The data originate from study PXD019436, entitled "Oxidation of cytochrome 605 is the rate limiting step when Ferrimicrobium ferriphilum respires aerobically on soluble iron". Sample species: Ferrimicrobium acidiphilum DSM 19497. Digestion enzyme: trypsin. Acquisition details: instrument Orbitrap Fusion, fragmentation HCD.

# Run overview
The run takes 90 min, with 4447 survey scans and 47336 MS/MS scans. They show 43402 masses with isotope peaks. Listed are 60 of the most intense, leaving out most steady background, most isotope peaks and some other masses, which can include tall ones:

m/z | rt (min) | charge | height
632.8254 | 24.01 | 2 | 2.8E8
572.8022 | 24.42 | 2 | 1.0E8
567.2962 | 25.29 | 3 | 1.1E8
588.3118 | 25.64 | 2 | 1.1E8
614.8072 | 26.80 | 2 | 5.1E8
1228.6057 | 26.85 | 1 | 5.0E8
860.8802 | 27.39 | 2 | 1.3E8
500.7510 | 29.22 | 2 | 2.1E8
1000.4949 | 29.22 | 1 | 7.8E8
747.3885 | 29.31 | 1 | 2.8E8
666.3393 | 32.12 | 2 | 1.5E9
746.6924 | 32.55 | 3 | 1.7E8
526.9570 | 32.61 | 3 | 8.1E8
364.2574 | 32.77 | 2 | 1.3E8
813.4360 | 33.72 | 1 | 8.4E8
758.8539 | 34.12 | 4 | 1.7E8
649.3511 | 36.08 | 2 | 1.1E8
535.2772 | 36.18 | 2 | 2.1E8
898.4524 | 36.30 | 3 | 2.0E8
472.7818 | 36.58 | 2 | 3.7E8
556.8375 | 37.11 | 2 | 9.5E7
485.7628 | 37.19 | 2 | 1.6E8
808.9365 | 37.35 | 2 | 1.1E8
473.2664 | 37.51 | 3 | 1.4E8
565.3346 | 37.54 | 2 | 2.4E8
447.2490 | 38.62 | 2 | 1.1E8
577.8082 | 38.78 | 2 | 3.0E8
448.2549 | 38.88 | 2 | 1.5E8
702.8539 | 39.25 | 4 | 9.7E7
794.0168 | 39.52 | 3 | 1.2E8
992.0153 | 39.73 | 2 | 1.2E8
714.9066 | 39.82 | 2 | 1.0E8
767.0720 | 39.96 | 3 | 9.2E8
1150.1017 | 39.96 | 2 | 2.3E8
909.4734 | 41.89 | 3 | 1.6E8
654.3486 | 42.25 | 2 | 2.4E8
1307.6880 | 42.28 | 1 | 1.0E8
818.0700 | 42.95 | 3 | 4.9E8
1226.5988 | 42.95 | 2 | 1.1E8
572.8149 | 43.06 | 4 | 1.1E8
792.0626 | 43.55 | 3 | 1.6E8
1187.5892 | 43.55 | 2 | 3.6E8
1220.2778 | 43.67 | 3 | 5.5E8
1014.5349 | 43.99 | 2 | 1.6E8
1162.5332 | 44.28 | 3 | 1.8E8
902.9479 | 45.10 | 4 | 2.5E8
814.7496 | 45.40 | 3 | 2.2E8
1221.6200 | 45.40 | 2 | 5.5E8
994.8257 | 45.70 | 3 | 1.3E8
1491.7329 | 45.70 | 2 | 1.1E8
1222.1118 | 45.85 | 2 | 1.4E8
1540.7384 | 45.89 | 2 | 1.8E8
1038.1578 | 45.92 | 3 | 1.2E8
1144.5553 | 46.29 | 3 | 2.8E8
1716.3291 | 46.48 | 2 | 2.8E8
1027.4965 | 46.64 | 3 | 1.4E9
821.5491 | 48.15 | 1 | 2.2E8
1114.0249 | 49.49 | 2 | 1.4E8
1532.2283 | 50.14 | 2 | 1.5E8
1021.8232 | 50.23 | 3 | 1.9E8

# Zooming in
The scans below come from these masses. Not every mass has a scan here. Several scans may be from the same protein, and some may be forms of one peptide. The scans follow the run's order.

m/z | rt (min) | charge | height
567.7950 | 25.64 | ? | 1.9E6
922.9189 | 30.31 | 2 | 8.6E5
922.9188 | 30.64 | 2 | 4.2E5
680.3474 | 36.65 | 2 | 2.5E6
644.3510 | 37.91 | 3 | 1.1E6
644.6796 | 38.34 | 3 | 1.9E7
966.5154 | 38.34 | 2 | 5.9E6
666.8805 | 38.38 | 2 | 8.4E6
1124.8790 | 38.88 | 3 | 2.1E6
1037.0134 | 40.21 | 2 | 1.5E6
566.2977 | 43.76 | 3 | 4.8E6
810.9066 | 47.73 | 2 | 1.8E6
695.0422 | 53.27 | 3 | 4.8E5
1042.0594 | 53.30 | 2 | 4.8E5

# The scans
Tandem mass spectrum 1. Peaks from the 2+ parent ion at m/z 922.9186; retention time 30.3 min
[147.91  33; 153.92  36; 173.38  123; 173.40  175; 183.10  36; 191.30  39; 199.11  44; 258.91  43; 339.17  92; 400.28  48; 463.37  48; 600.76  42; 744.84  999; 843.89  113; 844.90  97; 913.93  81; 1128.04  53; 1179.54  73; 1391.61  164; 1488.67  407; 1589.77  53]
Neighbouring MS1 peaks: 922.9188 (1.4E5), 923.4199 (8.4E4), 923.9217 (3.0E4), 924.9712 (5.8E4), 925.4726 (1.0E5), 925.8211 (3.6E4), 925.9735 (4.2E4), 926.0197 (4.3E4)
Best hit: TGPTPPN(deam)SETWEEATAR
Probability: 85%
From: Alpha-ribazole phosphatase (cobC, A0A0D8FUD8)
Peaks accounted for:
[147.91  33 [n/a]; 153.92  36 [n/a]; 173.38  123 [n/a]; 173.40  175 [n/a]; 183.10  36 [n/a]; 191.30  39 [n/a]; 199.11  44 [PT internal]; 258.91  43 [n/a]; 339.17  92 [b4-H2O]; 400.28  48 [n/a]; 463.37  48 [n/a]; 600.76  42 [n/a]; 744.84  999 [y13++]; 843.89  113 [y15++]; 844.90  97 [n/a]; 913.93  81 [parent-H2O++]; 1128.04  53 [n/a]; 1179.54  73 [y10]; 1391.61  164 [y12]; 1488.67  407 [y13]; 1589.77  53 [n/a]]

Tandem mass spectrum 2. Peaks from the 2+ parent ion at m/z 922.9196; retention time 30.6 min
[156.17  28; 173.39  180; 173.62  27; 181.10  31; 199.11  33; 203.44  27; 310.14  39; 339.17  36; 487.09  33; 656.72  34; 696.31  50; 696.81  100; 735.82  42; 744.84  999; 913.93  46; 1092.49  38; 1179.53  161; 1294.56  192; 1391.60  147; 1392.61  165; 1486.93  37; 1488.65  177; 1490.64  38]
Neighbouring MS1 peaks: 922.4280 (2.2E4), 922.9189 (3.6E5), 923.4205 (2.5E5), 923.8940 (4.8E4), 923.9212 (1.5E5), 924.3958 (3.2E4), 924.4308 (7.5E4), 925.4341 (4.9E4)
Same precursor as scan 1 and at about the same time. Shared peaks include that scan's y10, y12, y13 and y13++.
Best hit: TGPTPPN(deam)SETWEEATAR
Probability: 90%
From: Alpha-ribazole phosphatase (cobC, A0A0D8FUD8)
Peaks accounted for:
[156.17  28 [n/a]; 173.39  180 [n/a]; 173.62  27 [n/a]; 181.10  31 [PT-H2O internal]; 199.11  33 [PT internal]; 203.44  27 [n/a]; 310.14  39 [n/a]; 339.17  36 [b4-H2O]; 487.09  33 [n/a]; 656.72  34 [n/a]; 696.31  50 [y12++]; 696.81  100 [n/a]; 735.82  42 [y13-H2O++]; 744.84  999 [y13++]; 913.93  46 [parent-H2O++]; 1092.49  38 [y9]; 1179.53  161 [y10]; 1294.56  192 [y11]; 1391.60  147 [y12]; 1392.61  165 [y12 isotope]; 1486.93  37 [n/a]; 1488.65  177 [y13]; 1490.64  38 [n/a]]

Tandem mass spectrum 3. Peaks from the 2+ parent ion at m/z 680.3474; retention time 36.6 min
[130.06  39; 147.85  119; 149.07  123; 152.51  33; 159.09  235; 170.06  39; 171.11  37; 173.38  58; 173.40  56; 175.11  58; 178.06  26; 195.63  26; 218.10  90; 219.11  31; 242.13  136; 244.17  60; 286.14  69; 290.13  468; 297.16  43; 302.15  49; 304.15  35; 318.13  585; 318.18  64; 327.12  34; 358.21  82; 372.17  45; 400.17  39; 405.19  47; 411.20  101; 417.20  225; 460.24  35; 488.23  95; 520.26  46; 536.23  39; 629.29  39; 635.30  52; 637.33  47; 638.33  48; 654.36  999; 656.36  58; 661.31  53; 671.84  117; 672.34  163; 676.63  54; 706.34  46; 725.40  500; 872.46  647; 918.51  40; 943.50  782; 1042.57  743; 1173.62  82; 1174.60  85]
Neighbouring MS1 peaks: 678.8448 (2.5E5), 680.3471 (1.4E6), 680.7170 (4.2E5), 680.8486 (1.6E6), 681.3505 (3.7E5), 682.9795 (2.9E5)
Best hit: WMVAFAPAQNPK
Probability: 99%
From: Penicillin-binding protein A (pbpA, A0A0D8FUB7)
Peaks accounted for:
[130.06  39 [n/a]; 147.85  119 [n/a]; 149.07  123 [n/a]; 152.51  33 [n/a]; 159.09  235 [W immonium]; 170.06  39 [n/a]; 171.11  37 [VA internal]; 173.38  58 [n/a]; 173.40  56 [n/a]; 175.11  58 [n/a]; 178.06  26 [n/a]; 195.63  26 [n/a]; 218.10  90 [n/a]; 219.11  31 [AF internal]; 242.13  136 [n/a]; 244.17  60 [y2]; 286.14  69 [n/a]; 290.13  468 [a2]; 297.16  43 [PAQ internal]; 302.15  49 [MVA internal]; 304.15  35 [n/a]; 318.13  585 [b2]; 318.18  64 [n/a]; 327.12  34 [n/a]; 358.21  82 [y3]; 372.17  45 [n/a]; 400.17  39 [n/a]; 405.19  47 [n/a]; 411.20  101 [PAQN internal]; 417.20  225 [b3]; 460.24  35 [a4]; 488.23  95 [b4]; 520.26  46 [n/a]; 536.23  39 [n/a]; 629.29  39 [n/a]; 635.30  52 [b5]; 637.33  47 [y6-NH3]; 638.33  48 [n/a]; 654.36  999 [y6]; 656.36  58 [n/a]; 661.31  53 [n/a]; 671.84  117 [parent-NH3++]; 672.34  163 [parent-NH3++ isotope]; 676.63  54 [n/a]; 706.34  46 [b6]; 725.40  500 [y7]; 872.46  647 [y8]; 918.51  40 [n/a]; 943.50  782 [y9]; 1042.57  743 [y10]; 1173.62  82 [y11]; 1174.60  85 [n/a]]

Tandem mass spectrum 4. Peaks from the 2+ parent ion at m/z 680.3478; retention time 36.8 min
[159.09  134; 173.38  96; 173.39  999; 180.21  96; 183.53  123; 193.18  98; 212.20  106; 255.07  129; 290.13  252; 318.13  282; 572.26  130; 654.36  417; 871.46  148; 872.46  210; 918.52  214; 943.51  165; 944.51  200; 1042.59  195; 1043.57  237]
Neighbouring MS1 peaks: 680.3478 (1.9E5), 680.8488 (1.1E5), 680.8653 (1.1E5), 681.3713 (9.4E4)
The same precursor as scan 3 and at about the same time. The peaks in common include that scan's b2, y6, y8, y9 and y10.
Best hit: WMVAFAPAQNPK
Probability: 90%
From: Penicillin-binding protein A (pbpA, A0A0D8FUB7)
Peaks accounted for:
[159.09  134 [W immonium]; 173.38  96 [n/a]; 173.39  999 [n/a]; 180.21  96 [n/a]; 183.53  123 [n/a]; 193.18  98 [n/a]; 212.20  106 [n/a]; 255.07  129 [n/a]; 290.13  252 [a2]; 318.13  282 [b2]; 572.26  130 [n/a]; 654.36  417 [y6]; 871.46  148 [n/a]; 872.46  210 [y8]; 918.52  214 [n/a]; 943.51  165 [y9]; 944.51  200 [n/a]; 1042.59  195 [y10]; 1043.57  237 [n/a]]

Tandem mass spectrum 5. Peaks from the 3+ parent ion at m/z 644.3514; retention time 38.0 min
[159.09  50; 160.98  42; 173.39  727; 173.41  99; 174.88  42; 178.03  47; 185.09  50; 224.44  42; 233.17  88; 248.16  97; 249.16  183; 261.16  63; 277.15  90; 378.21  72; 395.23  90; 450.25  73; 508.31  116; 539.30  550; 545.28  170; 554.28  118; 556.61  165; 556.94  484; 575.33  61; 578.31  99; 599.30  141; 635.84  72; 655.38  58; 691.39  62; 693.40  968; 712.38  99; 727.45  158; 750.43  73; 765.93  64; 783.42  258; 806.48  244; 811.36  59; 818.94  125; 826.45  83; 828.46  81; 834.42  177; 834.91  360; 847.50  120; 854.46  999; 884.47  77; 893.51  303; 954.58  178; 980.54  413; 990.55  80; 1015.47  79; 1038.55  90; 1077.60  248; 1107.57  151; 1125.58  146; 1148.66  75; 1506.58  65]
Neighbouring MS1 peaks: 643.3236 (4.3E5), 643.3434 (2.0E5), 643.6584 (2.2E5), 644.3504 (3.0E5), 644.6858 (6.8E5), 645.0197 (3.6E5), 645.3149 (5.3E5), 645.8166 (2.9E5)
Best hit: YLQGHIAAPSSLGQLFTK
Probability: 99%
From: Penicillin-binding protein A (pbpA, A0A0D8FUB7)
Peaks accounted for:
[159.09  50 [n/a]; 160.98  42 [n/a]; 173.39  727 [n/a]; 173.41  99 [n/a]; 174.88  42 [n/a]; 178.03  47 [n/a]; 185.09  50 [PS internal]; 224.44  42 [n/a]; 233.17  88 [LF-CO internal]; 248.16  97 [y2]; 249.16  183 [a2]; 261.16  63 [LF internal]; 277.15  90 [b2]; 378.21  72 [y3-NH3]; 395.23  90 [y3]; 450.25  73 [n/a]; 508.31  116 [y4]; 539.30  550 [y10++]; 545.28  170 [n/a]; 554.28  118 [b11-H2O++]; 556.61  165 [n/a]; 556.94  484 [n/a]; 575.33  61 [n/a]; 578.31  99 [n/a]; 599.30  141 [b5]; 635.84  72 [n/a]; 655.38  58 [n/a]; 691.39  62 [n/a]; 693.40  968 [y6]; 712.38  99 [b6]; 727.45  158 [n/a]; 750.43  73 [n/a]; 765.93  64 [n/a]; 783.42  258 [b7]; 806.48  244 [y7]; 811.36  59 [n/a]; 818.94  125 [y16-H2O++]; 826.45  83 [n/a]; 828.46  81 [n/a]; 834.42  177 [n/a]; 834.91  360 [n/a]; 847.50  120 [n/a]; 854.46  999 [b8]; 884.47  77 [b17-NH3++]; 893.51  303 [y8]; 954.58  178 [n/a]; 980.54  413 [y9]; 990.55  80 [n/a]; 1015.47  79 [n/a]; 1038.55  90 [b10]; 1077.60  248 [y10]; 1107.57  151 [b11-H2O]; 1125.58  146 [b11]; 1148.66  75 [n/a]; 1506.58  65 [n/a]]

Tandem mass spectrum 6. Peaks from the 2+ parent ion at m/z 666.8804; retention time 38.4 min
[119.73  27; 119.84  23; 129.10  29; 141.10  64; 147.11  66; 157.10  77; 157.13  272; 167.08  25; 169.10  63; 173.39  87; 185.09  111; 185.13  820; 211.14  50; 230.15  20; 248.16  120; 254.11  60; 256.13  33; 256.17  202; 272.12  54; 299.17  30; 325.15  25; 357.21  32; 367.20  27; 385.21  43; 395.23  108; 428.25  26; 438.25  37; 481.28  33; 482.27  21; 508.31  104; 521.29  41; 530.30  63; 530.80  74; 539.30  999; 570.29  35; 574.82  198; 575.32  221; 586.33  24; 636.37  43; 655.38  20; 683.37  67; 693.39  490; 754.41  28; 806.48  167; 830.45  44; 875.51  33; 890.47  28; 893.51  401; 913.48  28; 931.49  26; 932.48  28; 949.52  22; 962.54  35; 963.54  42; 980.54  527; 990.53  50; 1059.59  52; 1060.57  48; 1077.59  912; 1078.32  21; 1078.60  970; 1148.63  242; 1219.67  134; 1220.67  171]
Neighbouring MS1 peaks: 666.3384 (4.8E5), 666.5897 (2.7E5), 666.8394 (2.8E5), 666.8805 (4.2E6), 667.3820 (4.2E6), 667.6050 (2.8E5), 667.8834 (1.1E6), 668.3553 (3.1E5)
Against scan 5, this peptide measures about 598.29 Da lighter. Recurring here: scan 5's y3, y4, y6, y7, y8, y9, y10 and y10++. Shifted by that mass: that scan's b7 to 185.13 (b2 here), b8 to 256.17 (b3 here).
Best hit: IAAPSSLGQLFTK
Probability: 99%
From: Penicillin-binding protein A (pbpA, A0A0D8FUB7)
Peaks accounted for:
[119.73  27 [n/a]; 119.84  23 [n/a]; 129.10  29 [y1-H2O]; 141.10  64 [AP-CO internal]; 147.11  66 [y1]; 157.10  77 [PS-CO internal]; 157.13  272 [a2]; 167.08  25 [PS-H2O internal]; 169.10  63 [AP internal]; 173.39  87 [n/a]; 185.09  111 [PS internal]; 185.13  820 [b2]; 211.14  50 [n/a]; 230.15  20 [y2-H2O]; 248.16  120 [y2]; 254.11  60 [PSS-H2O internal]; 256.13  33 [n/a]; 256.17  202 [b3]; 272.12  54 [PSS internal]; 299.17  30 [LGQ internal]; 325.15  25 [n/a]; 357.21  32 [n/a]; 367.20  27 [n/a]; 385.21  43 [PSSL internal]; 395.23  108 [y3]; 428.25  26 [n/a]; 438.25  37 [y8-H2O++]; 481.28  33 [n/a]; 482.27  21 [n/a]; 508.31  104 [y4]; 521.29  41 [n/a]; 530.30  63 [y10-H2O++]; 530.80  74 [y10-H2O++ isotope]; 539.30  999 [y10++]; 570.29  35 [PSSLGQ internal]; 574.82  198 [y11++]; 575.32  221 [y11++ isotope]; 586.33  24 [n/a]; 636.37  43 [y5]; 655.38  20 [n/a]; 683.37  67 [n/a]; 693.39  490 [y6]; 754.41  28 [n/a]; 806.48  167 [y7]; 830.45  44 [n/a]; 875.51  33 [y8-H2O]; 890.47  28 [n/a]; 893.51  401 [y8]; 913.48  28 [n/a]; 931.49  26 [n/a]; 932.48  28 [n/a]; 949.52  22 [n/a]; 962.54  35 [y9-H2O]; 963.54  42 [y9-H2O isotope]; 980.54  527 [y9]; 990.53  50 [n/a]; 1059.59  52 [y10-H2O]; 1060.57  48 [y10-NH3]; 1077.59  912 [y10]; 1078.32  21 [n/a]; 1078.60  970 [y10 isotope]; 1148.63  242 [y11]; 1219.67  134 [y12]; 1220.67  171 [y12 isotope]]

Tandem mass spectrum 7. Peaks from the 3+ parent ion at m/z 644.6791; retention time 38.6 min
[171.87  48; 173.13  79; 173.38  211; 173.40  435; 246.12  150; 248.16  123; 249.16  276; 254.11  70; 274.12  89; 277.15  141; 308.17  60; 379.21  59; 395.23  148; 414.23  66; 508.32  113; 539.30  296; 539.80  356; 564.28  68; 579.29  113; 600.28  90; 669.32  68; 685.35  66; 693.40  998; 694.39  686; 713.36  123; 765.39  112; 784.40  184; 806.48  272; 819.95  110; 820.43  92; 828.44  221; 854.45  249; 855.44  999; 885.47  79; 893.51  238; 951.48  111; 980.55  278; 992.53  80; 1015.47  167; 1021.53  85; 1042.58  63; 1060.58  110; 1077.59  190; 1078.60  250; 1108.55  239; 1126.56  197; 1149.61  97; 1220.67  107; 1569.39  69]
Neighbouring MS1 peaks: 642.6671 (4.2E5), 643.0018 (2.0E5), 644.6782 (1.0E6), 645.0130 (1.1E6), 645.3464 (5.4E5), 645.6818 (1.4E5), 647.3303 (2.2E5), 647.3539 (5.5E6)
Compared with scan 5, the neutral mass is about 0.98 Da heavier. The peaks in common include scan 5's y3, y4, y6, y7, y8, y9, y10 and y10++. Moved by the same mass: that scan's b5 to 600.28, b6 to 713.36, b7 to 784.40, b8 to 855.44, b11 to 1126.56.
Best hit: YLQ(deam)GHIAAPSSLGQLFTK
Probability: 95%
From: Penicillin-binding protein A (pbpA, A0A0D8FUB7)
Peaks accounted for:
[171.87  48 [n/a]; 173.13  79 [n/a]; 173.38  211 [n/a]; 173.40  435 [n/a]; 246.12  150 [n/a]; 248.16  123 [y2]; 249.16  276 [a2]; 254.11  70 [n/a]; 274.12  89 [n/a]; 277.15  141 [b2]; 308.17  60 [GHI internal]; 379.21  59 [GHIA internal]; 395.23  148 [y3]; 414.23  66 [n/a]; 508.32  113 [y4]; 539.30  296 [y10++]; 539.80  356 [y10++ isotope]; 564.28  68 [n/a]; 579.29  113 [n/a]; 600.28  90 [b5]; 669.32  68 [n/a]; 685.35  66 [n/a]; 693.40  998 [y6]; 694.39  686 [n/a]; 713.36  123 [b6]; 765.39  112 [n/a]; 784.40  184 [b7]; 806.48  272 [y7]; 819.95  110 [n/a]; 820.43  92 [n/a]; 828.44  221 [y16++]; 854.45  249 [n/a]; 855.44  999 [b8]; 885.47  79 [n/a]; 893.51  238 [y8]; 951.48  111 [n/a]; 980.55  278 [y9]; 992.53  80 [n/a]; 1015.47  167 [n/a]; 1021.53  85 [n/a]; 1042.58  63 [n/a]; 1060.58  110 [y10-NH3]; 1077.59  190 [y10]; 1078.60  250 [y10 isotope]; 1108.55  239 [b11-H2O]; 1126.56  197 [b11]; 1149.61  97 [n/a]; 1220.67  107 [n/a]; 1569.39  69 [n/a]]

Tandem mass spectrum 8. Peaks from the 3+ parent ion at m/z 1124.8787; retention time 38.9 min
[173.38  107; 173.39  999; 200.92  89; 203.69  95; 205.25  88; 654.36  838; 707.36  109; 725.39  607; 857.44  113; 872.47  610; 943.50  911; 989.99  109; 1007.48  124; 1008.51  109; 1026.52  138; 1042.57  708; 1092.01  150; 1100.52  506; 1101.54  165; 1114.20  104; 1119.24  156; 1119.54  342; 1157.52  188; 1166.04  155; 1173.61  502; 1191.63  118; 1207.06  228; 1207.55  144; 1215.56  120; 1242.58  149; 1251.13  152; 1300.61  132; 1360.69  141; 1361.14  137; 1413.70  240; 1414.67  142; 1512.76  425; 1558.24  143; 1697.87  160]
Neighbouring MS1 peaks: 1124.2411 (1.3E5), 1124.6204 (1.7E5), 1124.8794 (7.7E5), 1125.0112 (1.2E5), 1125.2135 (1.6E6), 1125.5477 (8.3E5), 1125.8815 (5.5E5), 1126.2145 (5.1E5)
Compared with scan 4, the neutral mass is about 2012.93 Da heavier. Shared peaks include that scan's y6, y8, y9 and y10.
Best hit: TGTAQTTLTSHSNIVGQSDNWMVAFAPAQNPK
Probability: 90%
From: Penicillin-binding protein A (pbpA, A0A0D8FUB7)
Peaks accounted for:
[173.38  107 [n/a]; 173.39  999 [n/a]; 200.92  89 [n/a]; 203.69  95 [n/a]; 205.25  88 [n/a]; 654.36  838 [y6]; 707.36  109 [b14++]; 725.39  607 [y7]; 857.44  113 [b9-H2O]; 872.47  610 [y8]; 943.50  911 [y9]; 989.99  109 [n/a]; 1007.48  124 [b20++]; 1008.51  109 [n/a]; 1026.52  138 [n/a]; 1042.57  708 [y10]; 1092.01  150 [b21-NH3++]; 1100.52  506 [b21++]; 1101.54  165 [n/a]; 1114.20  104 [n/a]; 1119.24  156 [n/a]; 1119.54  342 [n/a]; 1157.52  188 [b22-NH3++]; 1166.04  155 [b22++]; 1173.61  502 [y11]; 1191.63  118 [n/a]; 1207.06  228 [b23-NH3++]; 1207.55  144 [n/a]; 1215.56  120 [b23++]; 1242.58  149 [b24-NH3++]; 1251.13  152 [n/a]; 1300.61  132 [b13]; 1360.69  141 [n/a]; 1361.14  137 [n/a]; 1413.70  240 [b14]; 1414.67  142 [n/a]; 1512.76  425 [b15]; 1558.24  143 [n/a]; 1697.87  160 [b17]]

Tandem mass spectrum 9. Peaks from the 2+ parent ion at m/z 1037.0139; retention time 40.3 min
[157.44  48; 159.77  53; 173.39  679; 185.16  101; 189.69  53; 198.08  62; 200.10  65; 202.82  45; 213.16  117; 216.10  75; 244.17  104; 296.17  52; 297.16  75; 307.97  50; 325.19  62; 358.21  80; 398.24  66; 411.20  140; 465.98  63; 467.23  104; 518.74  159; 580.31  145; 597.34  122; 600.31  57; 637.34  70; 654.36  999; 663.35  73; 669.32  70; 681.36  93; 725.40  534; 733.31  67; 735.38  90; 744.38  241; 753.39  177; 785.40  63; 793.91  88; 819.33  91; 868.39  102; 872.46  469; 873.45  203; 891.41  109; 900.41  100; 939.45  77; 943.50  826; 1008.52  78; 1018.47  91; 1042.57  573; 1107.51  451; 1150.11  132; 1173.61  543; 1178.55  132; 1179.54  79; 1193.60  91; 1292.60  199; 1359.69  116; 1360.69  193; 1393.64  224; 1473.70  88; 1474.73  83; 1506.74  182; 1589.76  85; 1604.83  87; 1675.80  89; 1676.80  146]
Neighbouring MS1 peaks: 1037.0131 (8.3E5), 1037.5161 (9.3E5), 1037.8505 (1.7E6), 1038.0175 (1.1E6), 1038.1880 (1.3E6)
Compared with scan 4, the neutral mass is about 713.33 Da heavier. The peaks in common include scan 4's y6, y8, y9 and y10.
Best hit: IVGQSDNWMVAFAPAQNPK
Probability: 99%
From: Penicillin-binding protein A (pbpA, A0A0D8FUB7)
Peaks accounted for:
[157.44  48 [n/a]; 159.77  53 [n/a]; 173.39  679 [n/a]; 185.16  101 [a2]; 189.69  53 [n/a]; 198.08  62 [n/a]; 200.10  65 [AQ internal]; 202.82  45 [n/a]; 213.16  117 [b2]; 216.10  75 [QS internal]; 244.17  104 [y2]; 296.17  52 [n/a]; 297.16  75 [PAQ internal]; 307.97  50 [n/a]; 325.19  62 [n/a]; 358.21  80 [y3]; 398.24  66 [b4]; 411.20  140 [PAQN internal]; 465.98  63 [n/a]; 467.23  104 [n/a]; 518.74  159 [n/a]; 580.31  145 [n/a]; 597.34  122 [n/a]; 600.31  57 [n/a]; 637.34  70 [y6-NH3]; 654.36  999 [y6]; 663.35  73 [n/a]; 669.32  70 [n/a]; 681.36  93 [n/a]; 725.40  534 [y7]; 733.31  67 [n/a]; 735.38  90 [n/a]; 744.38  241 [n/a]; 753.39  177 [n/a]; 785.40  63 [n/a]; 793.91  88 [n/a]; 819.33  91 [n/a]; 868.39  102 [n/a]; 872.46  469 [y8]; 873.45  203 [n/a]; 891.41  109 [n/a]; 900.41  100 [b8]; 939.45  77 [n/a]; 943.50  826 [y9]; 1008.52  78 [n/a]; 1018.47  91 [n/a]; 1042.57  573 [y10]; 1107.51  451 [n/a]; 1150.11  132 [n/a]; 1173.61  543 [y11]; 1178.55  132 [n/a]; 1179.54  79 [n/a]; 1193.60  91 [n/a]; 1292.60  199 [n/a]; 1359.69  116 [y12]; 1360.69  193 [n/a]; 1393.64  224 [n/a]; 1473.70  88 [n/a]; 1474.73  83 [n/a]; 1506.74  182 [n/a]; 1589.76  85 [n/a]; 1604.83  87 [n/a]; 1675.80  89 [y15]; 1676.80  146 [y15 isotope]]

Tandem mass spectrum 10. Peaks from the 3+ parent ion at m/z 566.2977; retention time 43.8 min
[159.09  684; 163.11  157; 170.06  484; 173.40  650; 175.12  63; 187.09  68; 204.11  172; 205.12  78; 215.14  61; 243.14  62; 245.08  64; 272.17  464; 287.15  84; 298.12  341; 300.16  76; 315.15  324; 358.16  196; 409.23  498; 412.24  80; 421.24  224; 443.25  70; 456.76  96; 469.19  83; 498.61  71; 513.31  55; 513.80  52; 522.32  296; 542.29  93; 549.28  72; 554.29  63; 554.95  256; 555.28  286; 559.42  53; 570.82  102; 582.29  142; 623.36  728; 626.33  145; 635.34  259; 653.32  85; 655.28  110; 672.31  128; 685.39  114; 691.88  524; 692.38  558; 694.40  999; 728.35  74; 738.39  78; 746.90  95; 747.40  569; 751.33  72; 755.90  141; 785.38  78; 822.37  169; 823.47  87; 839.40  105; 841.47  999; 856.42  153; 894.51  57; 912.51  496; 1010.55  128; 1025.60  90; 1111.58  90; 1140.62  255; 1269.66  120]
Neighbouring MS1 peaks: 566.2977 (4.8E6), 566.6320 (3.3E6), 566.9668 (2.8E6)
Best hit: WQLEDLAFATLHPR
Probability: 99%
From: Bifunctional (P)ppGpp synthase/hydrolase RelA (relA, A0A0D8FXI1)
Peaks accounted for:
[159.09  684 [W immonium]; 163.11  157 [n/a]; 170.06  484 [n/a]; 173.40  650 [n/a]; 175.12  63 [y1]; 187.09  68 [n/a]; 204.11  172 [n/a]; 205.12  78 [y3++]; 215.14  61 [TL internal]; 243.14  62 [LE internal]; 245.08  64 [ED internal]; 272.17  464 [y2]; 287.15  84 [a2]; 298.12  341 [b2-NH3]; 300.16  76 [DLA internal]; 315.15  324 [b2]; 358.16  196 [LED internal]; 409.23  498 [y3]; 412.24  80 [y7-H2O++]; 421.24  224 [y7++]; 443.25  70 [n/a]; 456.76  96 [y8++]; 469.19  83 [n/a]; 498.61  71 [n/a]; 513.31  55 [n/a]; 513.80  52 [n/a]; 522.32  296 [y4]; 542.29  93 [n/a]; 549.28  72 [n/a]; 554.29  63 [n/a]; 554.95  256 [n/a]; 555.28  286 [n/a]; 559.42  53 [n/a]; 570.82  102 [y10++]; 582.29  142 [n/a]; 623.36  728 [y5]; 626.33  145 [y11-H2O++]; 635.34  259 [y11++]; 653.32  85 [n/a]; 655.28  110 [b5-NH3]; 672.31  128 [n/a]; 685.39  114 [n/a]; 691.88  524 [y12++]; 692.38  558 [y12++ isotope]; 694.40  999 [y6]; 728.35  74 [n/a]; 738.39  78 [n/a]; 746.90  95 [y13-H2O++]; 747.40  569 [y13-NH3++]; 751.33  72 [n/a]; 755.90  141 [y13++]; 785.38  78 [b6]; 822.37  169 [n/a]; 823.47  87 [y7-H2O]; 839.40  105 [b7-NH3]; 841.47  999 [y7]; 856.42  153 [b7]; 894.51  57 [n/a]; 912.51  496 [y8]; 1010.55  128 [n/a]; 1025.60  90 [y9]; 1111.58  90 [n/a]; 1140.62  255 [y10]; 1269.66  120 [y11]]

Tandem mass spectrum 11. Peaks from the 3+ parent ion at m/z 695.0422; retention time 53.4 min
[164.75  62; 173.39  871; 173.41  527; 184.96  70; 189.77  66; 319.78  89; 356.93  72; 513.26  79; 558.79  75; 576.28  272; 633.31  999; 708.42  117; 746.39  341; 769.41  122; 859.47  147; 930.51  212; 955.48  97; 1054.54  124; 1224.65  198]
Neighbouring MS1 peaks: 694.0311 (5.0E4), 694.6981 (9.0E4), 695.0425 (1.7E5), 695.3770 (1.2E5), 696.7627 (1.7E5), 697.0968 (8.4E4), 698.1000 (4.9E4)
Best hit: GVDLEIAAGEVVALLGPSGMGK
Probability: 90%
From: Lipoprotein-releasing system ATP-binding protein LolD (lolD, A0A0D8FTW8)
Peaks accounted for:
[164.75  62 [n/a]; 173.39  871 [n/a]; 173.41  527 [n/a]; 184.96  70 [n/a]; 189.77  66 [n/a]; 319.78  89 [n/a]; 356.93  72 [n/a]; 513.26  79 [n/a]; 558.79  75 [n/a]; 576.28  272 [y6]; 633.31  999 [y7]; 708.42  117 [n/a]; 746.39  341 [y8]; 769.41  122 [b8]; 859.47  147 [y9]; 930.51  212 [y10]; 955.48  97 [b10]; 1054.54  124 [b11]; 1224.65  198 [b13]]

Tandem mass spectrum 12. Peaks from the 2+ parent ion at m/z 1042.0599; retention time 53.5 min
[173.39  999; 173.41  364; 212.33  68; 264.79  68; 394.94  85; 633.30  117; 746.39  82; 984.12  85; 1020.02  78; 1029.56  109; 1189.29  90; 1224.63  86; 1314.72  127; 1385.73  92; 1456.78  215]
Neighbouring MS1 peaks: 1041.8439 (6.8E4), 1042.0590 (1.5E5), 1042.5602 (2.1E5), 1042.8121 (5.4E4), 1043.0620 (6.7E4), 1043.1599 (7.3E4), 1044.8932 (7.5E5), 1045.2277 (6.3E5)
The same neutral mass as scan 11, in a different charge state and at about the same time. The peaks in common include scan 11's b13, y7 and y8.
Best hit: GVDLEIAAGEVVALLGPSGMGK
Probability: 90%
From: Lipoprotein-releasing system ATP-binding protein LolD (lolD, A0A0D8FTW8)
Peaks accounted for:
[173.39  999 [n/a]; 173.41  364 [n/a]; 212.33  68 [n/a]; 264.79  68 [n/a]; 394.94  85 [n/a]; 633.30  117 [y7]; 746.39  82 [y8]; 984.12  85 [n/a]; 1020.02  78 [n/a]; 1029.56  109 [y11]; 1189.29  90 [n/a]; 1224.63  86 [b13]; 1314.72  127 [y14]; 1385.73  92 [y15]; 1456.78  215 [y16]]

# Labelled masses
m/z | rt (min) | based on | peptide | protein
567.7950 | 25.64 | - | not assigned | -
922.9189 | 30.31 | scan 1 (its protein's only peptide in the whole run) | TGPTPPN(deam)SETWEEATAR | cobC (rests on one peptide)
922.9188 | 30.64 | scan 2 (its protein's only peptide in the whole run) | TGPTPPN(deam)SETWEEATAR | cobC (rests on one peptide)
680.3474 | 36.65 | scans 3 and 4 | WMVAFAPAQNPK | pbpA
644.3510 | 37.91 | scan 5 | YLQGHIAAPSSLGQLFTK | pbpA
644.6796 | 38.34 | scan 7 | YLQ(deam)GHIAAPSSLGQLFTK | pbpA
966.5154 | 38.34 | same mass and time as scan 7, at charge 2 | YLQ(deam)GHIAAPSSLGQLFTK | pbpA
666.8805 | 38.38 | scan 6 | IAAPSSLGQLFTK | pbpA
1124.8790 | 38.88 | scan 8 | TGTAQTTLTSHSNIVGQSDNWMVAFAPAQNPK | pbpA
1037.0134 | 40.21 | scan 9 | IVGQSDNWMVAFAPAQNPK | pbpA
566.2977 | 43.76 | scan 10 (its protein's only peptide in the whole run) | WQLEDLAFATLHPR | relA (rests on one peptide)
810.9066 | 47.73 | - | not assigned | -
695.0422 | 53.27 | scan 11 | GVDLEIAAGEVVALLGPSGMGK | lolD
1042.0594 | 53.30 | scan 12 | GVDLEIAAGEVVALLGPSGMGK | lolD

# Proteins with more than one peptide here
- Scans 3, 4, 5, 6, 7, 8 and 9: 5 peptides of Penicillin-binding protein A (pbpA, A0A0D8FUB7). These scans cover residues 108-125 and 420-451 of its 490 residues.